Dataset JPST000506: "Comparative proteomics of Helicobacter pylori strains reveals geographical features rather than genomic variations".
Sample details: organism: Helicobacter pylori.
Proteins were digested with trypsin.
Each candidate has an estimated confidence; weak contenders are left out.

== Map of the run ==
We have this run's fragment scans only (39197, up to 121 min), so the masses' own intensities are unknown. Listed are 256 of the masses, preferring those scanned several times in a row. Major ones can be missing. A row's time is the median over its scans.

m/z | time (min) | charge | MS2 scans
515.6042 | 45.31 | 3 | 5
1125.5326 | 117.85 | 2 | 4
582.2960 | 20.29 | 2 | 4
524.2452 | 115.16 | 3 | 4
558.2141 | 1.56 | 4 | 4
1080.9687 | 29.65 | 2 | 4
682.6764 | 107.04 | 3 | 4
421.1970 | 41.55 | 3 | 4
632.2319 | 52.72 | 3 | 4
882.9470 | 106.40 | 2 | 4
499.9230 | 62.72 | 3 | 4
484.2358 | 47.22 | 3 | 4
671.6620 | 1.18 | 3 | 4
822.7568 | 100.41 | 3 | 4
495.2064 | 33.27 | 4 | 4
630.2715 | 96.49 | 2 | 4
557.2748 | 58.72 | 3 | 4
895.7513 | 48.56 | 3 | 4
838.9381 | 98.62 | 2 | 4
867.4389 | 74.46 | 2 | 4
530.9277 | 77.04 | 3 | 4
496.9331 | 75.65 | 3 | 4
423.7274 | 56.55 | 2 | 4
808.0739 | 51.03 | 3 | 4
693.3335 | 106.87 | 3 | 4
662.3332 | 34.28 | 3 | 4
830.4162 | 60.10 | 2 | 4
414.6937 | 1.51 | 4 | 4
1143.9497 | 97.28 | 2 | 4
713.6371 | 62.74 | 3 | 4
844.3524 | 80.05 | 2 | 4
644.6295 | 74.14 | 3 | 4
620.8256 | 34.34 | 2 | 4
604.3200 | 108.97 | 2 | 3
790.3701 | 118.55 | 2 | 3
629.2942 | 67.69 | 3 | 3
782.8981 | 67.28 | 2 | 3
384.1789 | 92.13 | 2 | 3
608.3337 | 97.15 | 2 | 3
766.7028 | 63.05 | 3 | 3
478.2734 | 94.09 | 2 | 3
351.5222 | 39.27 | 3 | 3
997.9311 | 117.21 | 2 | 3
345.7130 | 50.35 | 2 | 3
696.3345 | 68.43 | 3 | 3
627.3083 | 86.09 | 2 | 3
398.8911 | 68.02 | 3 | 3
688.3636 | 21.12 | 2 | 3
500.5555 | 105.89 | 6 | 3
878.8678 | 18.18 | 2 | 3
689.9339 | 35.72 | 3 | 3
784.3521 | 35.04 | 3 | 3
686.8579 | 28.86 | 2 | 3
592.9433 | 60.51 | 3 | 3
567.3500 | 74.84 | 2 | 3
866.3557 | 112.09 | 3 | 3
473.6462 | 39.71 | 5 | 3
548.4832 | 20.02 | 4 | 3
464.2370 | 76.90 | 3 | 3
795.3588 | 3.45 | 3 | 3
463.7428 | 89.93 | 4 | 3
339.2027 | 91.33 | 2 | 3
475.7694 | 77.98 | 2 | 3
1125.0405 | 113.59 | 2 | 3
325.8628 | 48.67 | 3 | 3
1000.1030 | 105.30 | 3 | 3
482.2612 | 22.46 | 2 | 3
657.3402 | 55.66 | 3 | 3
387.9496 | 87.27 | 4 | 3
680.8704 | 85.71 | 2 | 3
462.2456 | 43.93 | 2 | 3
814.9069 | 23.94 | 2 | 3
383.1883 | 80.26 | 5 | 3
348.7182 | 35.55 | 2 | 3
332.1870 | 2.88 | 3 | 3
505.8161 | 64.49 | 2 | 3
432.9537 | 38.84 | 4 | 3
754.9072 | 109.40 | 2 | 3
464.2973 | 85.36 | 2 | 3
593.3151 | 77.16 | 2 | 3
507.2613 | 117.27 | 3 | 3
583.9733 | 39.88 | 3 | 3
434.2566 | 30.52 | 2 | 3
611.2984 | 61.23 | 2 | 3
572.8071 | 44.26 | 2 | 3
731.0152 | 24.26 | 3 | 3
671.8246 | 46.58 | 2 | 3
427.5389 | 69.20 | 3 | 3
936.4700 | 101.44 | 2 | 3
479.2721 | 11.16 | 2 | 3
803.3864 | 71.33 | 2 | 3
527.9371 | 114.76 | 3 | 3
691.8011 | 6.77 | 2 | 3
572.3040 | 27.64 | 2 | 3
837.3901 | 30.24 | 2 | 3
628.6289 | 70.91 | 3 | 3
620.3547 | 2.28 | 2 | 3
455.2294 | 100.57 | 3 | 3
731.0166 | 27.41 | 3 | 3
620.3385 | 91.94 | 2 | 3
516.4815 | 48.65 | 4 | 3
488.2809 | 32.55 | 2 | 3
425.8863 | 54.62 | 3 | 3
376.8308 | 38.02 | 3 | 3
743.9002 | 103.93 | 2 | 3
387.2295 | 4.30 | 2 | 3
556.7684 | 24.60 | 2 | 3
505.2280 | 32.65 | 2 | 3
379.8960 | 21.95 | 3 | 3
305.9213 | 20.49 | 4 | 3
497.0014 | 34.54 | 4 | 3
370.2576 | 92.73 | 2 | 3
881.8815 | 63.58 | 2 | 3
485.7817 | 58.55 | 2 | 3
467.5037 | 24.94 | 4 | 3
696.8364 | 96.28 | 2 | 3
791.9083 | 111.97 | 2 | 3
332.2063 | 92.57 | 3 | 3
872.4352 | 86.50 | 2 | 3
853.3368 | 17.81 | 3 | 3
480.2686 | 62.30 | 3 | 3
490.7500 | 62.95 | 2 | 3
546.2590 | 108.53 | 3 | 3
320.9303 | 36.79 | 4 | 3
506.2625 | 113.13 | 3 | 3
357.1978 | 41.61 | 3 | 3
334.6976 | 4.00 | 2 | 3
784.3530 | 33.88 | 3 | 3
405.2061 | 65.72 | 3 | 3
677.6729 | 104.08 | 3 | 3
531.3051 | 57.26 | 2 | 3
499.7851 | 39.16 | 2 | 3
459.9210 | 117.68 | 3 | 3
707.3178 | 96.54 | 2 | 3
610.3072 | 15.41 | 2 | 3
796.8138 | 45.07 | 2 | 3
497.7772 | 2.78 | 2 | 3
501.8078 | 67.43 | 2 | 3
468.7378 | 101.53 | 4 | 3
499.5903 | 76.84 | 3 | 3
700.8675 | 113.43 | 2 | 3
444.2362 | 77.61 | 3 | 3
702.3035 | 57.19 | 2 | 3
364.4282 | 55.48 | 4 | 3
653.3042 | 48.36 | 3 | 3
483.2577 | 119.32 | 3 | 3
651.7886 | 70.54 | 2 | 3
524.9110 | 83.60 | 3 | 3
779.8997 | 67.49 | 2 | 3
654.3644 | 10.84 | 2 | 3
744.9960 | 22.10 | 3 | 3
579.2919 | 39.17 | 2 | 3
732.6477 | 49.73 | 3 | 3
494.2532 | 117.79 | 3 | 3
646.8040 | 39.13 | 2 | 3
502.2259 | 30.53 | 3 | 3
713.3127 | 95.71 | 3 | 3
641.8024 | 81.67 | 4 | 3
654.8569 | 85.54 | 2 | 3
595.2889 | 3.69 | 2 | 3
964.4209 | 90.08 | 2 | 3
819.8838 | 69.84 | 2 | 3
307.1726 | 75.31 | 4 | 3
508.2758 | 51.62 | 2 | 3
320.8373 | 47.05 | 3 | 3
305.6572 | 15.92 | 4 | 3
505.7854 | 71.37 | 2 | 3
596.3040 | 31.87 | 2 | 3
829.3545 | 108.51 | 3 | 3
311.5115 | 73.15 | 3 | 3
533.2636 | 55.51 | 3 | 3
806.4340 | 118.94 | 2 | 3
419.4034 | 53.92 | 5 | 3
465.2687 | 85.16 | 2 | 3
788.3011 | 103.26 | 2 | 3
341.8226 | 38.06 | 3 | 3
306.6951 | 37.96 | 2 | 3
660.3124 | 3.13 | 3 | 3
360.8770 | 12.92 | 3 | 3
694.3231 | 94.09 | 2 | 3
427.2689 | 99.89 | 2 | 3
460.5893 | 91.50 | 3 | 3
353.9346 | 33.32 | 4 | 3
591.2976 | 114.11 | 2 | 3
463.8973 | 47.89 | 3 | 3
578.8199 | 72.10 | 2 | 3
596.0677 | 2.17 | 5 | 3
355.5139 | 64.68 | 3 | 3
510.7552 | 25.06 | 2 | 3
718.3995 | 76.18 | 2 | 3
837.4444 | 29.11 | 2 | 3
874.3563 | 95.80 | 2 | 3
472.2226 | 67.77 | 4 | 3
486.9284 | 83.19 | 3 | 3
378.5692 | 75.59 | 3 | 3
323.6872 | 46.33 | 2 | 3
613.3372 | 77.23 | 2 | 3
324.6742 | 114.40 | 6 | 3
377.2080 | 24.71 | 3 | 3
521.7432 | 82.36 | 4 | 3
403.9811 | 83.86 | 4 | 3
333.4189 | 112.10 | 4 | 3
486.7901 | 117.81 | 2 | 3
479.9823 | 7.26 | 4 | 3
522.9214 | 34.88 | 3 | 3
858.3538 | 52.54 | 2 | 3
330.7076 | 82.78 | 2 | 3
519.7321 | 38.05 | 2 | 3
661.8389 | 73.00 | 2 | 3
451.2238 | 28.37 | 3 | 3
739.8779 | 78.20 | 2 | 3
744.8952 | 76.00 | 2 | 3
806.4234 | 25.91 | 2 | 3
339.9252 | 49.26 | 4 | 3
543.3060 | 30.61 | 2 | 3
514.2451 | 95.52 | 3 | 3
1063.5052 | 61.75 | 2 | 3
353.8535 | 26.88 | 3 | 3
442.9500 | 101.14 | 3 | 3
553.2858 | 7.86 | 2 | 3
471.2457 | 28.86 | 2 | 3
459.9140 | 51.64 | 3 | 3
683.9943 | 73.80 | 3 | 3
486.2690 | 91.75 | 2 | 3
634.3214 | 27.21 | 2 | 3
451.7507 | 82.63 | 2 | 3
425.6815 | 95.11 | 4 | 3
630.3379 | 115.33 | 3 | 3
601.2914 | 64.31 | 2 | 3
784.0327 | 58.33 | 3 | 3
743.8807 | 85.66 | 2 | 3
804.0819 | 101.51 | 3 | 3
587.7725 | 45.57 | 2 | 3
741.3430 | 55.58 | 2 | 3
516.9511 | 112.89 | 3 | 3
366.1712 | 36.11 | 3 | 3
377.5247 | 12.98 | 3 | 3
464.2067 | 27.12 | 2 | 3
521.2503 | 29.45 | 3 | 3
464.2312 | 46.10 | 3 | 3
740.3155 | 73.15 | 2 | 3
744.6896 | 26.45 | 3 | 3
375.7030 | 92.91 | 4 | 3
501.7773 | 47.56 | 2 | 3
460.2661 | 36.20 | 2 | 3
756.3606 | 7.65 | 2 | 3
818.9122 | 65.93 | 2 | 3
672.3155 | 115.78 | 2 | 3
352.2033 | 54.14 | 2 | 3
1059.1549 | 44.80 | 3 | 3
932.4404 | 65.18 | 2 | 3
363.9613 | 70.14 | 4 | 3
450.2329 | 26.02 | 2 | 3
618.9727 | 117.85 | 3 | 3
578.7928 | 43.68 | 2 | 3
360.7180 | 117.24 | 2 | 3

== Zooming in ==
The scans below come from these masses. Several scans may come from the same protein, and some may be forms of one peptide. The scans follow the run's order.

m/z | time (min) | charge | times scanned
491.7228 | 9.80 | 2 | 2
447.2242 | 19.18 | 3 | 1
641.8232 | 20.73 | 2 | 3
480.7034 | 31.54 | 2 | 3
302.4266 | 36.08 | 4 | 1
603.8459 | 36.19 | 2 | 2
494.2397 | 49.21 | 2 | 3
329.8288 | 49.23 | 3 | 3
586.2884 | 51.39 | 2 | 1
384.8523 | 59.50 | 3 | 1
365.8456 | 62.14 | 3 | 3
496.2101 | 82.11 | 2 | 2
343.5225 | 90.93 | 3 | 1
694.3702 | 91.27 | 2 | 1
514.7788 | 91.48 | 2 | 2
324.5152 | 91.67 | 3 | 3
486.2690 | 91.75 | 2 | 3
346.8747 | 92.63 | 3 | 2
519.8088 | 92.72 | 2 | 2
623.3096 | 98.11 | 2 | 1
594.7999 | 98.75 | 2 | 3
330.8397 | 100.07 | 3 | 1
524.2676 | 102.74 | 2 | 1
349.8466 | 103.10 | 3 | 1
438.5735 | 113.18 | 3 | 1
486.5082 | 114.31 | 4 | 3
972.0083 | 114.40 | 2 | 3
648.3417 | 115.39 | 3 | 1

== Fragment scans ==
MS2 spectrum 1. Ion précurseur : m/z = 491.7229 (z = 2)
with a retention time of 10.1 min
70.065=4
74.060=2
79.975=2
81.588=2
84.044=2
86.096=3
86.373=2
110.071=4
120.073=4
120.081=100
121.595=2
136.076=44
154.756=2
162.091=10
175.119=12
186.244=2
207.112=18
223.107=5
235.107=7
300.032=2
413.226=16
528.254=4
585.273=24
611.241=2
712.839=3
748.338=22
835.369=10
What each peak is:
| m/z | ion |
|---|---|
| 120.081 | imm F |
| 136.076 | imm Y |
| 585.273 | y5 |
| 748.338 | y6 |
| 207.112 | a2 |
| 413.226 | y3 |
| 175.119 | y1 |
| 835.369 | y7 |
| 235.107 | b2 |
| 528.254 | y4 |
| 110.071 | imm H |
| 74.060 | imm T |
Potential peptides:
1. FSYGDTHR 99%

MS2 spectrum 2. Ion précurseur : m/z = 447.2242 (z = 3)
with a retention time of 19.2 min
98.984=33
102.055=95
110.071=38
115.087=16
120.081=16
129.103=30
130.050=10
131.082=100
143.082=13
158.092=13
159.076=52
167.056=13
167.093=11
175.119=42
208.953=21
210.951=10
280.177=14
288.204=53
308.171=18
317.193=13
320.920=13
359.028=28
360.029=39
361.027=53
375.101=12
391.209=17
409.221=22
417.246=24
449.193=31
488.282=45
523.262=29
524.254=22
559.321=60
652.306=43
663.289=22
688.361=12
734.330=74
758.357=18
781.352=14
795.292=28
What each peak is:
| m/z | ion |
|---|---|
| 102.055 | imm E |
| 559.321 | y5 |
| 288.204 | y2 |
| 488.282 | y4 |
| 652.306 | b5 |
| 175.119 | y1 |
| 110.071 | imm H |
| 523.262 | b4 |
| 417.246 | y3 |
| 409.221 | b3 |
| 308.171 | b2 |
| 391.209 | b3-18 |
| 781.352 | b6 |
| 280.177 | a2 |
| 158.092 | y1-17 |
| 688.361 | y6 |
| 167.093 | a1 |
Potential peptides:
1. [Carbamidomethyl]-HLTNEEAAEIR 40%
2. H[Carbamidomethyl]LTNEEAAEIR 30%
Too few site-determining ions to place the modification firmly.

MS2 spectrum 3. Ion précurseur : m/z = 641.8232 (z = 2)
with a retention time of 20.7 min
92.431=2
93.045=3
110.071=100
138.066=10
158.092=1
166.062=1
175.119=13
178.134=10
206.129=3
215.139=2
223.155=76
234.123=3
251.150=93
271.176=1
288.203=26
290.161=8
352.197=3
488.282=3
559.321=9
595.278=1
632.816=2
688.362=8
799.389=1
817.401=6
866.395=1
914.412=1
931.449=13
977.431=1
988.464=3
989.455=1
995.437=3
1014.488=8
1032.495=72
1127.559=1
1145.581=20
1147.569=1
What each peak is:
| m/z | ion |
|---|---|
| 110.071 | imm H |
| 251.150 | b2 |
| 223.155 | a2 |
| 1032.495 | y9 |
| 288.203 | y2 |
| 1145.581 | y10 |
| 931.449 | y8 |
| 175.119 | y1 |
| 559.321 | y5 |
| 688.362 | y6 |
| 1014.488 | y9-18 |
| 817.401 | y7 |
| 352.197 | b3 |
| 995.437 | b9 |
| 488.282 | y4 |
| 632.816 | precursor-18(2+) |
| 215.139 | internal-LT |
| 1127.559 | y10-18 |
| 595.278 | b5 |
| 271.176 | y2-17 |
| 977.431 | b9-18 |
| 158.092 | y1-17 |
| 799.389 | y7-18 |
| 914.412 | y8-17 |
| 866.395 | b8 |
Potential peptides:
1. HLTNEEAAEIR 99%

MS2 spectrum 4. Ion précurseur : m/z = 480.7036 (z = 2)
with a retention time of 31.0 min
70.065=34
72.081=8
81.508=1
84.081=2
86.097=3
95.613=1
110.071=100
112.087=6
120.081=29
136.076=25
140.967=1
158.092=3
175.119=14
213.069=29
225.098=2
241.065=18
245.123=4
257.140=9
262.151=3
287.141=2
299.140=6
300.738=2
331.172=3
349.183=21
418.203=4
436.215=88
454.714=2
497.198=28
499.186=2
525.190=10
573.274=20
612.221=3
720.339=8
What each peak is:
| m/z | ion |
|---|---|
| 110.071 | imm H |
| 436.215 | y4 |
| 70.065 | imm P |
| 213.069 | a2 |
| 120.081 | imm F |
| 497.198 | a4 |
| 349.183 | y3 |
| 573.274 | y5 |
| 241.065 | b2 |
| 175.119 | y1 |
| 525.190 | b4 |
| 720.339 | y6 |
| 112.087 | imm R-17 |
| 245.123 | y2-17 |
| 418.203 | y4-18 |
| 158.092 | y1-17 |
| 612.221 | b5 |
| 331.172 | y3-18 |
| 262.151 | y2 |
| 287.141 | y5(2+) |
| 225.098 | internal-HS |
Potential peptides:
1. C[Pyro-carbamidomethyl]PFHSSSR 75%

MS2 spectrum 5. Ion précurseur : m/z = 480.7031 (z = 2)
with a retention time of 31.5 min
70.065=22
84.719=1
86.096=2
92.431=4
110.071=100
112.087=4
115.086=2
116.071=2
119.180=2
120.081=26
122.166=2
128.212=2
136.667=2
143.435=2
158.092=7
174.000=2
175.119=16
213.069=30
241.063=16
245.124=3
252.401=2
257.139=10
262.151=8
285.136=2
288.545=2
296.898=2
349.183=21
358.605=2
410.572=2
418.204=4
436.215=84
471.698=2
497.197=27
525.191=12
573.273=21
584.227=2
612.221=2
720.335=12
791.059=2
What each peak is:
| m/z | ion |
|---|---|
| 110.071 | imm H |
| 436.215 | y4 |
| 213.069 | a2 |
| 497.197 | a4 |
| 120.081 | imm F |
| 70.065 | imm P |
| 349.183 | y3 |
| 573.273 | y5 |
| 175.119 | y1 |
| 241.063 | b2 |
| 720.335 | y6 |
| 525.191 | b4 |
| 257.139 | internal-FH-28 |
| 262.151 | y2 |
| 158.092 | y1-17 |
| 112.087 | imm R-17 |
| 418.204 | y4-18 |
| 245.124 | y2-17 |
| 285.136 | internal-FH |
| 584.227 | a5 |
| 612.221 | b5 |
| 471.698 | precursor-18(2+) |
Potential peptides:
1. C[Pyro-carbamidomethyl]PFHSSSR 75%

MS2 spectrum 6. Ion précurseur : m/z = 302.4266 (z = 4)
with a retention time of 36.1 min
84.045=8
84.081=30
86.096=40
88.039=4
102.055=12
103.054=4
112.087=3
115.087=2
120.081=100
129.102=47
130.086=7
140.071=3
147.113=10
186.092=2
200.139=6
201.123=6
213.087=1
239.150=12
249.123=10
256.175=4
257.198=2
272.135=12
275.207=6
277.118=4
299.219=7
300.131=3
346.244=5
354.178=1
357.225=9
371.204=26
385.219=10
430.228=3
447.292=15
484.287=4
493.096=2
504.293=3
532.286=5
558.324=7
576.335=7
What each peak is:
| m/z | ion |
|---|---|
| 120.081 | b2-17(2+) |
| 129.102 | y1-18 |
| 86.096 | imm L/I |
| 84.081 | imm K-17 |
| 371.204 | b3 |
| 447.292 | y4 |
| 272.135 | internal-RD |
| 102.055 | imm E |
| 239.150 | b2-17 |
| 249.123 | internal-FE-28 |
| 147.113 | y1 |
| 385.219 | internal-RDL |
| 84.045 | imm E-18 |
| 130.086 | y1-17 |
| 576.335 | y5 |
| 558.324 | y5-18 |
| 200.139 | internal-AK |
| 275.207 | y2 |
| 346.244 | y3 |
| 532.286 | internal-RDLF |
| 484.287 | b4 |
| 88.039 | imm D |
| 277.118 | internal-FE |
| 256.175 | b2 |
| 112.087 | imm R-17 |
| 430.228 | internal-ETAK |
| 257.198 | y2-18 |
| 354.178 | b3-17 |
Potential peptides:
1. VRDLFETAKK 99%

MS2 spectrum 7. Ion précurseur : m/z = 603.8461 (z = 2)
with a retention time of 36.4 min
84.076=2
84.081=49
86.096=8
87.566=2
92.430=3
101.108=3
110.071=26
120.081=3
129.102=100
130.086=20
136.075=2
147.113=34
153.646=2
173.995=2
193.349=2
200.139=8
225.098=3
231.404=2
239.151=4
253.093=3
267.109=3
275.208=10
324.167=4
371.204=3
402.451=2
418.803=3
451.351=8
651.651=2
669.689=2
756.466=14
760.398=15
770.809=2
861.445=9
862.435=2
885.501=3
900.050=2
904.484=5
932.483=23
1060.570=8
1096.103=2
The same neutral mass as scan 6, at another charge and at about the same time. The peaks in common include that scan's b3, y1 and y2.
What each peak is:
| m/z | ion |
|---|---|
| 129.102 | y1-18 |
| 84.081 | imm K-17 |
| 147.113 | y1 |
| 932.483 | b8 |
| 130.086 | y1-17 |
| 760.398 | b6 |
| 275.208 | y2 |
| 861.445 | b7 |
| 1060.570 | b9 |
| 86.096 | imm L/I |
| 904.484 | a8 |
| 239.151 | b2-17 |
| 120.081 | imm F |
| 101.108 | imm K |
| 371.204 | b3 |
Potential peptides:
1. VRDLFETAKK 98%

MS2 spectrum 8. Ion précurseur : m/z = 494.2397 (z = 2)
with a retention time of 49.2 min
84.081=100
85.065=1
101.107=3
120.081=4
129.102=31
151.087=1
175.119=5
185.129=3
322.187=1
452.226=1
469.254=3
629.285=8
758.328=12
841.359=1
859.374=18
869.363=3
What each peak is:
| m/z | ion |
|---|---|
| 84.081 | imm K-17 |
| 859.374 | y6 |
| 758.328 | y5 |
| 629.285 | y4 |
| 175.119 | y1 |
| 120.081 | imm F |
| 101.107 | a1 |
| 469.254 | y3 |
| 841.359 | y6-18 |
| 322.187 | y2 |
| 452.226 | y3-17 |
Potential peptides:
1. KTEC[Carbamidomethyl]FFR 99%

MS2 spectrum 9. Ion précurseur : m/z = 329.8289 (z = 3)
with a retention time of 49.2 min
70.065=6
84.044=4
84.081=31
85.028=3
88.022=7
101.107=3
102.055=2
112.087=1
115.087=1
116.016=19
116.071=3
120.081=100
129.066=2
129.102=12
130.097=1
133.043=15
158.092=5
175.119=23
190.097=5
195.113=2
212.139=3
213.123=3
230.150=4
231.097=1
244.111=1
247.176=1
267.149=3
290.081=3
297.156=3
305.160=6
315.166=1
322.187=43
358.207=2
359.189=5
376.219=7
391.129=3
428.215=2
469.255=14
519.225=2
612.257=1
Same neutral mass as scan 8, in a different charge state and at about the same time. The peaks in common include scan 8's y1, y2 and y3.
What each peak is:
| m/z | ion |
|---|---|
| 120.081 | imm F |
| 322.187 | y2 |
| 84.081 | imm K-17 |
| 175.119 | y1 |
| 133.043 | imm C(cam) |
| 469.255 | y3 |
| 305.160 | y2-17 |
| 158.092 | y1-17 |
| 359.189 | b3 |
| 84.044 | imm E-18 |
| 230.150 | b2 |
| 213.123 | b2-17 |
| 212.139 | b2-18 |
| 391.129 | internal-TEC[Carbamidomethyl] |
| 290.081 | internal-EC[Carbamidomethyl] |
| 101.107 | a1 |
| 519.225 | b4 |
| 102.055 | imm E |
| 231.097 | internal-TE |
| 612.257 | y4-17 |
| 112.087 | imm R-17 |
Potential peptides:
1. KTEC[Carbamidomethyl]FFR 99%

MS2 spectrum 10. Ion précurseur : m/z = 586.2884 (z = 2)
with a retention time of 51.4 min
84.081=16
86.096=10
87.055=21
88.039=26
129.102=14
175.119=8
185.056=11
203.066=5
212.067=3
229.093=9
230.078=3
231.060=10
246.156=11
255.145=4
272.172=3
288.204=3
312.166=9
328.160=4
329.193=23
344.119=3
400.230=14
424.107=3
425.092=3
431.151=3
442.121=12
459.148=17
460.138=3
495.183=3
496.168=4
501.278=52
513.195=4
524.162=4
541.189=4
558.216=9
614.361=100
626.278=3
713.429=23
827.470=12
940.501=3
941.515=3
What each peak is:
| m/z | ion |
|---|---|
| 614.361 | y6 |
| 501.278 | y5 |
| 88.039 | a1 |
| 329.193 | y3 |
| 713.429 | y7 |
| 87.055 | imm N |
| 459.148 | b4 |
| 400.230 | y4 |
| 827.470 | y8 |
| 442.121 | b4-17 |
| 231.060 | b2 |
| 86.096 | imm L/I |
| 312.166 | y3-17 |
| 558.216 | b5 |
| 229.093 | internal-NN |
| 175.119 | y1 |
| 203.066 | a2 |
| 541.189 | b5-17 |
| 255.145 | y2-17 |
| 328.160 | internal-NNV |
| 230.078 | internal-DN |
| 272.172 | y2 |
| 941.515 | y9 |
| 431.151 | a4 |
| 344.119 | internal-DNN |
Potential peptides:
1. DDNNVITAGPR 99%

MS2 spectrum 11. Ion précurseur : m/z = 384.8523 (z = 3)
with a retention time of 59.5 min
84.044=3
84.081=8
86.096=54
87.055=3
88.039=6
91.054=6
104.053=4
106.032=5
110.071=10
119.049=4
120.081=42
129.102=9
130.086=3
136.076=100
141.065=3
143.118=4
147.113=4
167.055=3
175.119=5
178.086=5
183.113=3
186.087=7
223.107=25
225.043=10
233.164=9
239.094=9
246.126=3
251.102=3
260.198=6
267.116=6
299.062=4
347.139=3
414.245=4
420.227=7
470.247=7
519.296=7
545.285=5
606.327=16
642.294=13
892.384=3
What each peak is: none
Potential peptides: unidentified

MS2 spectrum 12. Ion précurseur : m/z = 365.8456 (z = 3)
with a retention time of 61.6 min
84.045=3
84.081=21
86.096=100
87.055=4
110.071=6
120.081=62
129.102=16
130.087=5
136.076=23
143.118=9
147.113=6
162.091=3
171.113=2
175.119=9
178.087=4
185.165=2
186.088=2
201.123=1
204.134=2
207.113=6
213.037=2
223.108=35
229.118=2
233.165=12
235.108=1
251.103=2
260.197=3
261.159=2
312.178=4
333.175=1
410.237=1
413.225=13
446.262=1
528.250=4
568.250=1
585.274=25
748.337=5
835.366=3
Against scan 1, the neutral mass is about 113.08 Da heavier. Shared peaks include scan 1's y1, y3, y4, y5, y6 and y7.
What each peak is:
| m/z | ion |
|---|---|
| 86.096 | imm L/I |
| 120.081 | imm F |
| 223.108 | internal-SY-28 |
| 585.274 | y5 |
| 136.076 | imm Y |
| 413.225 | y3 |
| 233.165 | a2 |
| 175.119 | y1 |
| 207.113 | internal-FS-28 |
| 110.071 | imm H |
| 748.337 | y6 |
| 312.178 | y2 |
| 528.250 | y4 |
| 835.366 | y7 |
| 251.103 | internal-SY |
| 261.159 | b2 |
| 235.108 | internal-FS |
| 568.250 | y5-17 |
Potential peptides:
1. LFSYGDTHR 99%

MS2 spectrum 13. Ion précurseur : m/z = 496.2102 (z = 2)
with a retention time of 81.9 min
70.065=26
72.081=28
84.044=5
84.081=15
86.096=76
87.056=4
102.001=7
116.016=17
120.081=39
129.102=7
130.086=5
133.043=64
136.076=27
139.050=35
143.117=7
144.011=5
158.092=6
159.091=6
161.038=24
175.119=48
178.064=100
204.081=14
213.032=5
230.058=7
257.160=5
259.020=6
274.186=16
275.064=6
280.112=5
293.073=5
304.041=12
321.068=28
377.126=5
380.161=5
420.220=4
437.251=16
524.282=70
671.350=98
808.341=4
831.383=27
What each peak is:
| m/z | ion |
|---|---|
| 671.350 | y5 |
| 524.282 | y4 |
| 133.043 | a1 |
| 175.119 | y1 |
| 120.081 | imm F |
| 72.081 | imm V |
| 321.068 | b2 |
| 831.383 | y6 |
| 136.076 | imm Y |
| 274.186 | y2 |
| 437.251 | y3 |
| 158.092 | y1-17 |
| 293.073 | a2 |
| 257.160 | y2-17 |
| 420.220 | y3-17 |
Potential peptides:
1. C[Carbamidomethyl]C[Carbamidomethyl]FSYVR 99%

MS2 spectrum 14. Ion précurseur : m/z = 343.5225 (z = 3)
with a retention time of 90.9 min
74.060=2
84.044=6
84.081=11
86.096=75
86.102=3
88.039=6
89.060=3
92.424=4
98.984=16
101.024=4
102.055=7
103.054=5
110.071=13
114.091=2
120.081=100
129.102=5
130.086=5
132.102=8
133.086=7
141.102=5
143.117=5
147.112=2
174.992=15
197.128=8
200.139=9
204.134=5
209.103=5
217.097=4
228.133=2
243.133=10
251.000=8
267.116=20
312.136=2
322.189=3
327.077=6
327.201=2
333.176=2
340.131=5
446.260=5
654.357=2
What each peak is:
| m/z | ion |
|---|---|
| 120.081 | imm F |
| 86.096 | imm L/I |
| 110.071 | imm H |
| 84.081 | imm K-17 |
| 200.139 | internal-NL-28 |
| 446.260 | y3 |
| 209.103 | internal-AH |
| 129.102 | y1-18 |
| 130.086 | y1-17 |
| 322.189 | internal-LAH |
| 333.176 | y2 |
| 147.112 | y1 |
| 654.357 | y5 |
| 228.133 | internal-NL |
| 74.060 | y1(2+) |
Potential peptides:
1. FNLAHIE[Carbamidomethyl]K 35%

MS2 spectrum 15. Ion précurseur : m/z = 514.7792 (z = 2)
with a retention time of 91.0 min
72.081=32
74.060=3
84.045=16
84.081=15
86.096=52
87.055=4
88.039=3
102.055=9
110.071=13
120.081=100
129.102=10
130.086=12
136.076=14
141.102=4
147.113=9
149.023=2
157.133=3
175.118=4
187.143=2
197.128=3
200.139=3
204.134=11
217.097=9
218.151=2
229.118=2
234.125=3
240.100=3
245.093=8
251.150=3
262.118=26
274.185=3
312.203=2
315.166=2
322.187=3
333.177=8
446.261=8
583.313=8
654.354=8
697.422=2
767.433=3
What each peak is:
| m/z | ion |
|---|---|
| 120.081 | imm F |
| 86.096 | imm L/I |
| 262.118 | b2 |
| 84.081 | imm K-17 |
| 110.071 | imm H |
| 130.086 | y1-17 |
| 129.102 | y1-18 |
| 147.113 | y1 |
| 654.354 | y5 |
| 583.313 | y4 |
| 446.261 | y3 |
| 333.177 | y2 |
| 245.093 | b2-17 |
| 87.055 | imm N |
| 767.433 | y6 |
| 322.187 | internal-LAH |
| 234.125 | a2 |
| 251.150 | internal-HI |
| 315.166 | y2-18 |
Potential peptides:
1. FNLAHIE[Carbamidomethyl]K 75%

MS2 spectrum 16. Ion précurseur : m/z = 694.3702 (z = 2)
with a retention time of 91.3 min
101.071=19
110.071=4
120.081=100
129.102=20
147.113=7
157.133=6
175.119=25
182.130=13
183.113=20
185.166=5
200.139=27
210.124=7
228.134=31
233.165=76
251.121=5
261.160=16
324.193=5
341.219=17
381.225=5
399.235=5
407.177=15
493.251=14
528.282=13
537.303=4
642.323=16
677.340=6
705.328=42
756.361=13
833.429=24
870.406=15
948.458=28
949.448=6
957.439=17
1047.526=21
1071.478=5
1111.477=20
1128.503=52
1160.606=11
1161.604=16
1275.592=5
What each peak is:
| m/z | ion |
|---|---|
| 120.081 | imm F |
| 705.328 | y6 |
| 228.134 | b2 |
| 948.458 | y8 |
| 200.139 | a2 |
| 175.119 | y1 |
| 833.429 | y7 |
| 1047.526 | y9 |
| 101.071 | a1 |
| 341.219 | b3 |
| 493.251 | y4 |
| 1160.606 | y10 |
| 210.124 | b2-18 |
| 324.193 | b3-17 |
| 537.303 | b5-18 |
Potential peptides:
1. QVLVDKPDFNGR 99%

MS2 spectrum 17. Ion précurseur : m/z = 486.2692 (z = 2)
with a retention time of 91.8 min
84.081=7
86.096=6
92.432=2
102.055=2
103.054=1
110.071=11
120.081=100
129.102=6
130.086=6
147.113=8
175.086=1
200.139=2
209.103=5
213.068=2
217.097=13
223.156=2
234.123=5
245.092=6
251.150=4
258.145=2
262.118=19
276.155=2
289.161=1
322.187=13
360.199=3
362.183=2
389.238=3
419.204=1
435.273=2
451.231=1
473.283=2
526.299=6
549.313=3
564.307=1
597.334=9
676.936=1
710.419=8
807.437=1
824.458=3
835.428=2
What each peak is:
| m/z | ion |
|---|---|
| 120.081 | imm F |
| 262.118 | b2 |
| 322.187 | internal-LAH |
| 110.071 | imm H |
| 597.334 | y5 |
| 710.419 | y6 |
| 147.113 | y1 |
| 84.081 | imm K-17 |
| 245.092 | b2-17 |
| 130.086 | y1-17 |
| 86.096 | imm L/I |
| 526.299 | y4 |
| 129.102 | y1-18 |
| 234.123 | a2 |
| 209.103 | internal-AH |
| 251.150 | internal-HI |
| 824.458 | y7 |
| 389.238 | y3 |
| 258.145 | y2-18 |
| 223.156 | internal-HI-28 |
| 276.155 | y2 |
| 435.273 | internal-LAHI |
| 102.055 | imm E |
| 451.231 | internal-AHIE |
| 807.437 | y7-17 |
Potential peptides:
1. FNLAHIEK 99%

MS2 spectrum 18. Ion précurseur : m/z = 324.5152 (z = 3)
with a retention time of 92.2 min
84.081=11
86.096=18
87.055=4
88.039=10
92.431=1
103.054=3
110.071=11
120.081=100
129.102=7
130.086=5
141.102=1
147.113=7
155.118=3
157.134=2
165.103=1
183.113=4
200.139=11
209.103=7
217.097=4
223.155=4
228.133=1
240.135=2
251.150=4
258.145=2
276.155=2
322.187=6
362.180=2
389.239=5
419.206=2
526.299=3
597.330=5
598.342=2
Same neutral mass as scan 17, at another charge and at about the same time. Recurring here: that scan's y1, y2, y3, y4 and y5.
What each peak is:
| m/z | ion |
|---|---|
| 120.081 | imm F |
| 86.096 | imm L/I |
| 84.081 | imm K-17 |
| 110.071 | imm H |
| 200.139 | internal-NL-28 |
| 147.113 | y1 |
| 209.103 | internal-AH |
| 129.102 | y1-18 |
| 322.187 | internal-LAH |
| 130.086 | y1-17 |
| 389.239 | y3 |
| 597.330 | y5 |
| 223.155 | internal-HI-28 |
| 87.055 | imm N |
| 251.150 | internal-HI |
| 526.299 | y4 |
| 276.155 | y2 |
| 258.145 | y2-18 |
| 228.133 | internal-NL |
Potential peptides:
1. FNLAHIEK 99%

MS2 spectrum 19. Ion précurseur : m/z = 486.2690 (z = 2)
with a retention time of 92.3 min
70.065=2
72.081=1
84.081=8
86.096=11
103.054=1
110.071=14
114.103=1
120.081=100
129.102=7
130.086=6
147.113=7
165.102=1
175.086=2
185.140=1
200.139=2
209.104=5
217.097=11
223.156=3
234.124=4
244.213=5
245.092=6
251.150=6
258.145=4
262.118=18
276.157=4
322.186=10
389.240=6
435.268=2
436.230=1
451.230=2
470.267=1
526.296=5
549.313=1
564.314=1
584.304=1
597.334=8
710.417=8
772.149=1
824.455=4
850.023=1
The same neutral mass as scan 18, at another charge and at about the same time. Shared peaks include scan 18's y1, y2, y3, y4 and y5.
What each peak is:
| m/z | ion |
|---|---|
| 120.081 | imm F |
| 262.118 | b2 |
| 110.071 | imm H |
| 86.096 | imm L/I |
| 322.186 | internal-LAH |
| 597.334 | y5 |
| 84.081 | imm K-17 |
| 710.417 | y6 |
| 147.113 | y1 |
| 129.102 | y1-18 |
| 130.086 | y1-17 |
| 245.092 | b2-17 |
| 251.150 | internal-HI |
| 389.240 | y3 |
| 526.296 | y4 |
| 209.104 | internal-AH |
| 824.455 | y7 |
| 234.124 | a2 |
| 258.145 | y2-18 |
| 276.157 | y2 |
| 223.156 | internal-HI-28 |
| 435.268 | internal-LAHI |
| 451.230 | internal-AHIE |
| 436.230 | internal-NLAH |
Potential peptides:
1. FNLAHIEK 99%

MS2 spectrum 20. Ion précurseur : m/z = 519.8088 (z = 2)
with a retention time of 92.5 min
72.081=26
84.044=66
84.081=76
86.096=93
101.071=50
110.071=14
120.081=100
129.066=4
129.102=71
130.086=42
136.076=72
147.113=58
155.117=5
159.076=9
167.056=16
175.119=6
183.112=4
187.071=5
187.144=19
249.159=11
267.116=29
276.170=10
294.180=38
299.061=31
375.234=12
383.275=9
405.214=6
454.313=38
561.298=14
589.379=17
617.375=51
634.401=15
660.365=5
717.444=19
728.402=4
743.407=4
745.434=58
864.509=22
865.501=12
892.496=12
What each peak is:
| m/z | ion |
|---|---|
| 120.081 | imm F |
| 86.096 | imm L/I |
| 84.081 | imm K-17 |
| 136.076 | imm Y |
| 129.102 | y1-18 |
| 84.044 | imm Q-17 |
| 745.434 | b6 |
| 147.113 | y1 |
| 617.375 | b5 |
| 101.071 | imm Q |
| 130.086 | y1-17 |
| 454.313 | b4 |
| 294.180 | y2 |
| 864.509 | a7 |
| 589.379 | a5 |
| 892.496 | b7 |
| 276.170 | y2-18 |
| 383.275 | b3 |
| 405.214 | y3-17 |
| 728.402 | b6-17 |
Potential peptides:
1. RIIAYQFK 99%

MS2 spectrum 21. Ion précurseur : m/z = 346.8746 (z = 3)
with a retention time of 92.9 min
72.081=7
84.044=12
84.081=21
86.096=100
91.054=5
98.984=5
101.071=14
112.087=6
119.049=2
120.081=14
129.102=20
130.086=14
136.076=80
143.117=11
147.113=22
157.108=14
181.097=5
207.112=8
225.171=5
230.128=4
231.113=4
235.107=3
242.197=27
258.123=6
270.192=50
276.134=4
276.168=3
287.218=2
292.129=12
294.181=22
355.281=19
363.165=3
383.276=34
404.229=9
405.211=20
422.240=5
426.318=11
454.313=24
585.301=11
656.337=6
The same neutral mass as scan 20, at another charge and at about the same time. Recurring here: scan 20's b3, b4, y1 and y2.
What each peak is:
| m/z | ion |
|---|---|
| 86.096 | imm L/I |
| 136.076 | imm Y |
| 270.192 | b2 |
| 383.276 | b3 |
| 242.197 | a2 |
| 454.313 | b4 |
| 147.113 | y1 |
| 294.181 | y2 |
| 84.081 | imm K-17 |
| 405.211 | y3-17 |
| 129.102 | y1-18 |
| 355.281 | a3 |
| 120.081 | imm F |
| 130.086 | y1-17 |
| 101.071 | imm Q |
| 292.129 | internal-YQ |
| 84.044 | imm Q-17 |
| 426.318 | a4 |
| 585.301 | y4 |
| 404.229 | y3-18 |
| 207.112 | internal-AY-28 |
| 656.337 | y5 |
| 112.087 | imm R-17 |
| 422.240 | y3 |
| 276.134 | internal-QF |
| 276.168 | y2-18 |
| 235.107 | internal-AY |
| 363.165 | internal-AYQ |
Potential peptides:
1. RIIAYQFK 99%

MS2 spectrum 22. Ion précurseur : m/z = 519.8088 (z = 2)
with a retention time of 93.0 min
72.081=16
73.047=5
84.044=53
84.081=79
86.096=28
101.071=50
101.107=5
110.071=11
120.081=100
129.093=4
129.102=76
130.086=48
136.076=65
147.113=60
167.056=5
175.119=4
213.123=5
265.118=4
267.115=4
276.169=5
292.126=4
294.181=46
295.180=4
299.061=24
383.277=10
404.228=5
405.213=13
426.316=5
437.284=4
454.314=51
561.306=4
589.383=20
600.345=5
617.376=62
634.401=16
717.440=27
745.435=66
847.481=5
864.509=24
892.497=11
Same precursor as scan 20. Shared peaks include that scan's b3, b4, b5, b6, b7, y1 and y2.
What each peak is:
| m/z | ion |
|---|---|
| 120.081 | imm F |
| 84.081 | imm K-17 |
| 129.102 | y1-18 |
| 745.435 | b6 |
| 136.076 | imm Y |
| 617.376 | b5 |
| 147.113 | y1 |
| 84.044 | imm Q-17 |
| 454.314 | b4 |
| 101.071 | imm Q |
| 130.086 | y1-17 |
| 294.181 | y2 |
| 86.096 | imm L/I |
| 717.440 | a6 |
| 864.509 | a7 |
| 589.383 | a5 |
| 405.213 | y3-17 |
| 892.497 | b7 |
| 383.277 | b3 |
| 101.107 | imm K |
| 276.169 | y2-18 |
| 600.345 | b5-17 |
| 426.316 | a4 |
| 404.228 | y3-18 |
| 437.284 | b4-17 |
| 292.126 | internal-YQ |
Potential peptides:
1. RIIAYQFK 99%

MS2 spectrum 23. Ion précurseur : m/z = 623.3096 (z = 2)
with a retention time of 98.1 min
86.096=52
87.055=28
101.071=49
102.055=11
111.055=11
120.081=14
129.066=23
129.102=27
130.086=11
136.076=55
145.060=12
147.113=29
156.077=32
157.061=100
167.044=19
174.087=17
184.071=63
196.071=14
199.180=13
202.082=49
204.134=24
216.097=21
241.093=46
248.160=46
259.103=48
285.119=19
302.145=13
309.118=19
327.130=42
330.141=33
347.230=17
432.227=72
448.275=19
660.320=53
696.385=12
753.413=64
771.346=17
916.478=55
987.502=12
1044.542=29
What each peak is:
| m/z | ion |
|---|---|
| 753.413 | y7 |
| 184.071 | b2-18 |
| 136.076 | imm Y |
| 916.478 | y8 |
| 101.071 | internal-GA-28 |
| 202.082 | b2 |
| 259.103 | b3 |
| 241.093 | b3-18 |
| 248.160 | y2 |
| 330.141 | b4 |
| 1044.542 | y10 |
| 147.113 | y1 |
| 87.055 | a1 |
| 129.102 | y1-18 |
| 129.066 | internal-GA |
| 216.097 | internal-SGA |
| 448.275 | y4 |
| 347.230 | y3 |
| 174.087 | a2 |
| 120.081 | imm F |
| 302.145 | a4 |
| 696.385 | y6 |
| 145.060 | internal-SG |
| 130.086 | y1-17 |
Potential peptides:
1. [Carbamidomethyl]-GSGAYGTFTVTK 70%

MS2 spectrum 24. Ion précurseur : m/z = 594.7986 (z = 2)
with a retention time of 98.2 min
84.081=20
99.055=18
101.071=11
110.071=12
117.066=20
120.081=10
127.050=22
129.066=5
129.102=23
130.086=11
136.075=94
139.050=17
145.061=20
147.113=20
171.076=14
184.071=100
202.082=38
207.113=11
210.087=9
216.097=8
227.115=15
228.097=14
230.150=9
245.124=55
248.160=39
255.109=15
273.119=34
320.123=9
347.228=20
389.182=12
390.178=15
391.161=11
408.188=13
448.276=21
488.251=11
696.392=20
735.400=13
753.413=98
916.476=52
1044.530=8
What each peak is:
| m/z | ion |
|---|---|
| 184.071 | b3-18 |
| 753.413 | y7 |
| 136.075 | imm Y |
| 245.124 | a4 |
| 916.476 | y8 |
| 248.160 | y2 |
| 202.082 | b3 |
| 273.119 | b4 |
| 129.102 | y1-18 |
| 127.050 | b2-18 |
| 448.276 | y4 |
| 84.081 | imm K-17 |
| 147.113 | y1 |
| 117.066 | a2 |
| 696.392 | y6 |
| 145.061 | b2 |
| 347.228 | y3 |
| 255.109 | b4-18 |
| 735.400 | y7-18 |
| 130.086 | y1-17 |
| 101.071 | internal-GA-28 |
| 120.081 | imm F |
| 230.150 | y2-18 |
| 1044.530 | y10 |
| 216.097 | internal-SGA |
| 129.066 | internal-GA |
Potential peptides:
1. GSGAYGTFTVTK 99%

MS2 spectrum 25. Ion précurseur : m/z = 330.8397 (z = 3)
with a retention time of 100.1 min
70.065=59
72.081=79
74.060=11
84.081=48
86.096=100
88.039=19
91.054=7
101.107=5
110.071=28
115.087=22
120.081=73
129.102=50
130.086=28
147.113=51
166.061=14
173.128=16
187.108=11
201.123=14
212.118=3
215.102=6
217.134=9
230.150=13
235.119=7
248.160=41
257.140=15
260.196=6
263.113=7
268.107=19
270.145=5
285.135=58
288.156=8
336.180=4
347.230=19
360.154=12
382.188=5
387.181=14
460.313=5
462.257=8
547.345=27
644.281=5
What each peak is:
| m/z | ion |
|---|---|
| 72.081 | imm V |
| 120.081 | imm F |
| 70.065 | imm P |
| 285.135 | b2 |
| 147.113 | y1 |
| 129.102 | y1-18 |
| 84.081 | imm K-17 |
| 248.160 | y2 |
| 130.086 | y1-17 |
| 110.071 | imm H |
| 347.230 | y3 |
| 88.039 | imm D |
| 173.128 | internal-VT-28 |
| 257.140 | a2 |
| 201.123 | internal-VT |
| 230.150 | y2-18 |
| 360.154 | internal-PFD |
| 74.060 | y1(2+) |
| 187.108 | internal-DV-28 |
| 462.257 | y4 |
| 235.119 | internal-HP |
| 215.102 | internal-DV |
| 101.107 | imm K |
| 382.188 | b3 |
| 644.281 | b5 |
Potential peptides:
1. FHPFDVTK 99%

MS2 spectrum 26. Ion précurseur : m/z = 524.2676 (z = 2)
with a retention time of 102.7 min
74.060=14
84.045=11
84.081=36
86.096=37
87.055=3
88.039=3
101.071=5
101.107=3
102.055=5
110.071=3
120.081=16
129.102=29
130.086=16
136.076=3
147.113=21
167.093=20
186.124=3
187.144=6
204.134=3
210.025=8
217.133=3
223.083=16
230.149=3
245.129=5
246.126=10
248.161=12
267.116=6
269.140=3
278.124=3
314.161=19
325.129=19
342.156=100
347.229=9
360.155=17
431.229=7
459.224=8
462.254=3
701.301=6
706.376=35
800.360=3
Against scan 25, this peptide measures about 57.02 Da heavier. The peaks in common include scan 25's y1, y2, y3 and y4. Shifted by that mass: that scan's b2 to 342.156, b5 to 701.301.
What each peak is:
| m/z | ion |
|---|---|
| 342.156 | b2 |
| 84.081 | imm K-17 |
| 706.376 | y6 |
| 129.102 | y1-18 |
| 147.113 | y1 |
| 314.161 | a2 |
| 360.155 | internal-PFD |
| 130.086 | y1-17 |
| 120.081 | imm F |
| 74.060 | imm T |
| 248.161 | y2 |
| 347.229 | y3 |
| 459.224 | internal-PFDV |
| 701.301 | b5 |
| 245.129 | internal-PF |
| 110.071 | imm H |
| 230.149 | y2-18 |
| 462.254 | y4 |
| 217.133 | internal-PF-28 |
| 800.360 | b6 |
| 88.039 | imm D |
| 101.107 | imm K |
Potential peptides:
1. FH[Carbamidomethyl]PFDVTK 50%
2. [Carbamidomethyl]-FHPFDVTK 20%
Too few site-determining ions to place the modification firmly.

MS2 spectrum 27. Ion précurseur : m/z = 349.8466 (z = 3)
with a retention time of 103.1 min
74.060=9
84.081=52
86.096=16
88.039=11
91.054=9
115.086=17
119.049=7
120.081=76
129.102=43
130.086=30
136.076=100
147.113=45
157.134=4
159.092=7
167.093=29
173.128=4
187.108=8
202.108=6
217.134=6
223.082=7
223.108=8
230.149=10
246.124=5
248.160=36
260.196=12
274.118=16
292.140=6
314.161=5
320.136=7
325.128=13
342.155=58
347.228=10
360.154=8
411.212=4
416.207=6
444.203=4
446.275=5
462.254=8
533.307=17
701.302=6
What each peak is:
| m/z | ion |
|---|---|
| 120.081 | imm F |
| 342.155 | b2 |
| 84.081 | imm K-17 |
| 147.113 | y1 |
| 129.102 | y1-18 |
| 248.160 | y2 |
| 130.086 | y1-17 |
| 88.039 | imm D |
| 230.149 | y2-18 |
| 347.228 | y3 |
| 74.060 | y1(2+) |
| 360.154 | internal-PFD |
| 462.254 | y4 |
| 701.302 | b5 |
| 314.161 | a2 |
| 411.212 | a3 |
Potential peptides:
1. [Carbamidomethyl]-FHPFDVTK 40%
2. FH[Carbamidomethyl]PFDVTK 30%
Too few site-determining ions to place the modification firmly.

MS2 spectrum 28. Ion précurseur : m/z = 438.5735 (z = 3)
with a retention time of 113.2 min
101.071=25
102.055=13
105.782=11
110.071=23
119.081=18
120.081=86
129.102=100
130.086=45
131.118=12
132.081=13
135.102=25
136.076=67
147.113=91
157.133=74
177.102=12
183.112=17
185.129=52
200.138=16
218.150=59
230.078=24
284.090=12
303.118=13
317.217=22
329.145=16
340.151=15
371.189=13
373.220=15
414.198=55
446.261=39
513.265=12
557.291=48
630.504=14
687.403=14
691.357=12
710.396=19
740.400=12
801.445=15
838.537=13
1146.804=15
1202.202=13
What each peak is:
| m/z | ion |
|---|---|
| 129.102 | y1-18 |
| 147.113 | y1 |
| 157.133 | a2 |
| 218.150 | y2 |
| 414.198 | b4 |
| 185.129 | b2 |
| 557.291 | y5-17 |
| 130.086 | y1-17 |
| 446.261 | y4 |
| 101.071 | imm Q |
| 230.078 | internal-ND |
| 317.217 | y3 |
| 200.138 | y2-18 |
| 329.145 | internal-NDV |
| 801.445 | y7 |
| 687.403 | y6 |
| 102.055 | imm E |
| 371.189 | internal-LQE |
| 740.400 | b7 |
| 513.265 | b5 |
Potential peptides:
1. LANDVNLQEVAK 99%

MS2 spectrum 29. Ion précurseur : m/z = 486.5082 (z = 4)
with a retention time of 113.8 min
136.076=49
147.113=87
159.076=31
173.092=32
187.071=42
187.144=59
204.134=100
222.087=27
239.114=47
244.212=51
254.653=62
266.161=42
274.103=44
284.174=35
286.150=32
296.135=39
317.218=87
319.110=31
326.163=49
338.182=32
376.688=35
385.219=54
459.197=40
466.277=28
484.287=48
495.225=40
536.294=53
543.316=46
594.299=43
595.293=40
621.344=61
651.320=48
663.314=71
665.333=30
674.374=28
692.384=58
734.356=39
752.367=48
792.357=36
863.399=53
What each peak is:
| m/z | ion |
|---|---|
| 147.113 | y1 |
| 621.344 | y5 |
| 692.384 | y6 |
| 385.219 | y3 |
| 536.294 | b4 |
| 326.163 | b5(2+) |
| 752.367 | b6 |
| 484.287 | y4 |
| 651.320 | b5 |
| 274.103 | internal-GES |
| 266.161 | y2-18 |
| 734.356 | b6-18 |
| 284.174 | y2 |
| 376.688 | b6(2+) |
| 286.150 | b2 |
| 338.182 | y6-17(2+) |
| 466.277 | y4-18 |
| 674.374 | y6-18 |
Potential peptides:
1. ERLHDTIGESLAHVTHK 99%

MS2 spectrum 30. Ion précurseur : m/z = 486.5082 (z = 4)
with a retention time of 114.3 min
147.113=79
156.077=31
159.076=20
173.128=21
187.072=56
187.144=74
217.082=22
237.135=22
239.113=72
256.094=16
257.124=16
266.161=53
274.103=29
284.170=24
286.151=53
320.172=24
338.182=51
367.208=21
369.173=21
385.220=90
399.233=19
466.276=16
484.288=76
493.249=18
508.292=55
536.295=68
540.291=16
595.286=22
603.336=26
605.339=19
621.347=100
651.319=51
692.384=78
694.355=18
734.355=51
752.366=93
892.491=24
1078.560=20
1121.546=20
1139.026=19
Same precursor as scan 29. Recurring here: scan 29's b5, b6, y1, y2, y3, y4, y5 and y6.
What each peak is:
| m/z | ion |
|---|---|
| 621.347 | y5 |
| 752.366 | b6 |
| 385.220 | y3 |
| 147.113 | y1 |
| 692.384 | y6 |
| 484.288 | y4 |
| 239.113 | internal-TH |
| 536.295 | b4 |
| 187.072 | internal-GE |
| 266.161 | y2-18 |
| 286.151 | b2 |
| 651.319 | b5 |
| 338.182 | y6-17(2+) |
| 734.355 | b6-18 |
| 274.103 | internal-GES |
| 603.336 | y5-18 |
| 284.170 | y2 |
| 892.491 | y8 |
| 217.082 | internal-DT |
| 237.135 | internal-HV |
| 367.208 | y3-18 |
| 1078.560 | y10 |
| 159.076 | internal-GE-28 |
| 399.233 | b3 |
| 466.276 | y4-18 |
| 256.094 | internal-GES-18 |
Potential peptides:
1. ERLHDTIGESLAHVTHK 99%

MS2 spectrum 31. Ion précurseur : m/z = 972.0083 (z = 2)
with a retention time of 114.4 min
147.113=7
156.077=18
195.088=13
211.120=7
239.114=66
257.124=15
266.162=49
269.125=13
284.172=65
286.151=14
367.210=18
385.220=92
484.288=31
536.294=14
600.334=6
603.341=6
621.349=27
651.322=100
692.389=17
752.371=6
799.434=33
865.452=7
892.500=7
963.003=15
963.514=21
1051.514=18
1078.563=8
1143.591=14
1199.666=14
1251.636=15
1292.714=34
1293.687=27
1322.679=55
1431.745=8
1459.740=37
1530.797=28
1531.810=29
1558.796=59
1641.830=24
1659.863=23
Same neutral mass as scan 29, in a different charge state. The peaks in common include scan 29's b5, b6, y1, y2, y3, y4, y5 and y6.
What each peak is:
| m/z | ion |
|---|---|
| 651.322 | b5 |
| 385.220 | y3 |
| 239.114 | internal-TH |
| 284.172 | y2 |
| 1558.796 | b14 |
| 1322.679 | b12 |
| 266.162 | y2-18 |
| 1459.740 | b13 |
| 1292.714 | y12 |
| 484.288 | y4 |
| 1531.810 | a14 iso1 |
| 1530.797 | a14 |
| 621.349 | y5 |
| 1641.830 | b15-18 |
| 1659.863 | b15 |
| 367.210 | y3-18 |
| 1051.514 | b9 |
| 692.389 | y6 |
| 1251.636 | b11 |
| 963.003 | precursor-18(2+) |
| 286.151 | b2 |
| 536.294 | b4 |
| 269.125 | b2-17 |
| 1431.745 | a13 |
| 1078.563 | y10 |
| 865.452 | b7 |
| 211.120 | internal-TH-28 |
| 892.500 | y8 |
| 147.113 | y1 |
| 603.341 | y5-18 |
| 752.371 | b6 |
Potential peptides:
1. ERLHDTIGESLAHVTHK 95%

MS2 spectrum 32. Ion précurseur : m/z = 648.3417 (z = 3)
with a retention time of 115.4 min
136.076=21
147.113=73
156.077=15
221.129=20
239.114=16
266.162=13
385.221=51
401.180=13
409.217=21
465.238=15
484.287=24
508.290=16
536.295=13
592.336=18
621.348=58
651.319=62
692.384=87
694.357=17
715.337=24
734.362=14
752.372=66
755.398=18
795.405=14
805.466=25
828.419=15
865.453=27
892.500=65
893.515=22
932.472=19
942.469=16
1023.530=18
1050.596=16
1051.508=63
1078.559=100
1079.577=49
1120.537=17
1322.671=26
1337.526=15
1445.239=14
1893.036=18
Same neutral mass as scan 29, at another charge, but 2 min later. The peaks in common include scan 29's b4, b5, b6, y1, y3, y4, y5 and y6.
What each peak is:
| m/z | ion |
|---|---|
| 1078.559 | y10 |
| 692.384 | y6 |
| 147.113 | y1 |
| 752.372 | b6 |
| 892.500 | y8 |
| 1051.508 | b9 |
| 651.319 | b5 |
| 621.348 | y5 |
| 385.221 | y3 |
| 865.453 | b7 |
| 1322.671 | b12 |
| 805.466 | y7 |
| 484.287 | y4 |
| 409.217 | internal-SLAH |
| 1120.537 | b10-18 |
| 239.114 | internal-TH |
| 734.362 | b6-18 |
| 266.162 | y2-18 |
| 536.295 | b4 |
Potential peptides:
1. ERLHDTIGESLAHVTHK 99%

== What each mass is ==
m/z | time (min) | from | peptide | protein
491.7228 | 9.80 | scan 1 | FSYGDTHR | katA
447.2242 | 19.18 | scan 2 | [Carbamidomethyl]-HLTNEEAAEIR (only a guess) | a variant or close relative of katA, if the peptide is right
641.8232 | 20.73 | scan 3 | HLTNEEAAEIR | a variant or close relative of katA
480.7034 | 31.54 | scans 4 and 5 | C[Pyro-carbamidomethyl]PFHSSSR (uncertain) | katA, if the peptide is right
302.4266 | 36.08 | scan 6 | VRDLFETAKK | ftsH
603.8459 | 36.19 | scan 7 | VRDLFETAKK | ftsH
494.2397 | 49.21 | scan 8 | KTEC[Carbamidomethyl]FFR | katA
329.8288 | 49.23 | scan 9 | KTEC[Carbamidomethyl]FFR | katA
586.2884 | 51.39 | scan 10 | DDNNVITAGPR | katA
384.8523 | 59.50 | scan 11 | unknown | -
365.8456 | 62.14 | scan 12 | LFSYGDTHR | katA
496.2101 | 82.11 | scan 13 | C[Carbamidomethyl]C[Carbamidomethyl]FSYVR | galU
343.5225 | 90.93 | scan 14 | FNLAHIE[Carbamidomethyl]K (only a guess) | katA, if the peptide is right
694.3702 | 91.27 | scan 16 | QVLVDKPDFNGR | ftsH
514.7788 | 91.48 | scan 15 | FNLAHIE[Carbamidomethyl]K (uncertain) | katA, if the peptide is right
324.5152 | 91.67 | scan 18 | FNLAHIEK | katA
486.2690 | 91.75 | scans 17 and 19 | FNLAHIEK | katA
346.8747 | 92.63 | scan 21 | RIIAYQFK | galU
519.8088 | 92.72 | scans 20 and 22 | RIIAYQFK | galU
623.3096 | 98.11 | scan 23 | [Carbamidomethyl]-GSGAYGTFTVTK (uncertain) | katA, if the peptide is right
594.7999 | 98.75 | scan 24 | GSGAYGTFTVTK | katA
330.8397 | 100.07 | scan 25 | FHPFDVTK | katA
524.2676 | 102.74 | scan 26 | FH[Carbamidomethyl]PFDVTK (uncertain) | katA, if the peptide is right
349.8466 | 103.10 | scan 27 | [Carbamidomethyl]-FHPFDVTK (only a guess) | katA, if the peptide is right
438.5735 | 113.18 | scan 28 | LANDVNLQEVAK | ftsH
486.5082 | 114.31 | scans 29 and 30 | ERLHDTIGESLAHVTHK | katA
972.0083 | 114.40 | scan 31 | ERLHDTIGESLAHVTHK | katA
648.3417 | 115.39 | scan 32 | ERLHDTIGESLAHVTHK | katA

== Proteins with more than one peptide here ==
- Scans 1, 3, 8, 9, 10, 12, 17, 18, 19, 24, 25, 29, 30, 31 and 32: 9 peptides of Catalase (katA, P77872) or of its close relatives. Scans 2, 4, 5, 14, 15, 23, 26 and 27 may belong here too.
- Scans 6, 7, 16 and 28: 3 peptides of ATP-dependent zinc metalloprotease FtsH (ftsH, P71408). These scans cover residues 251-260, 336-347 and 360-371 of its 632 residues.
- Scans 13, 20, 21 and 22: 2 peptides of UTP--glucose-1-phosphate uridylyltransferase (galU, A0A0K9MLR4). These scans cover residues 95-101 and 242-249 of its 273 residues.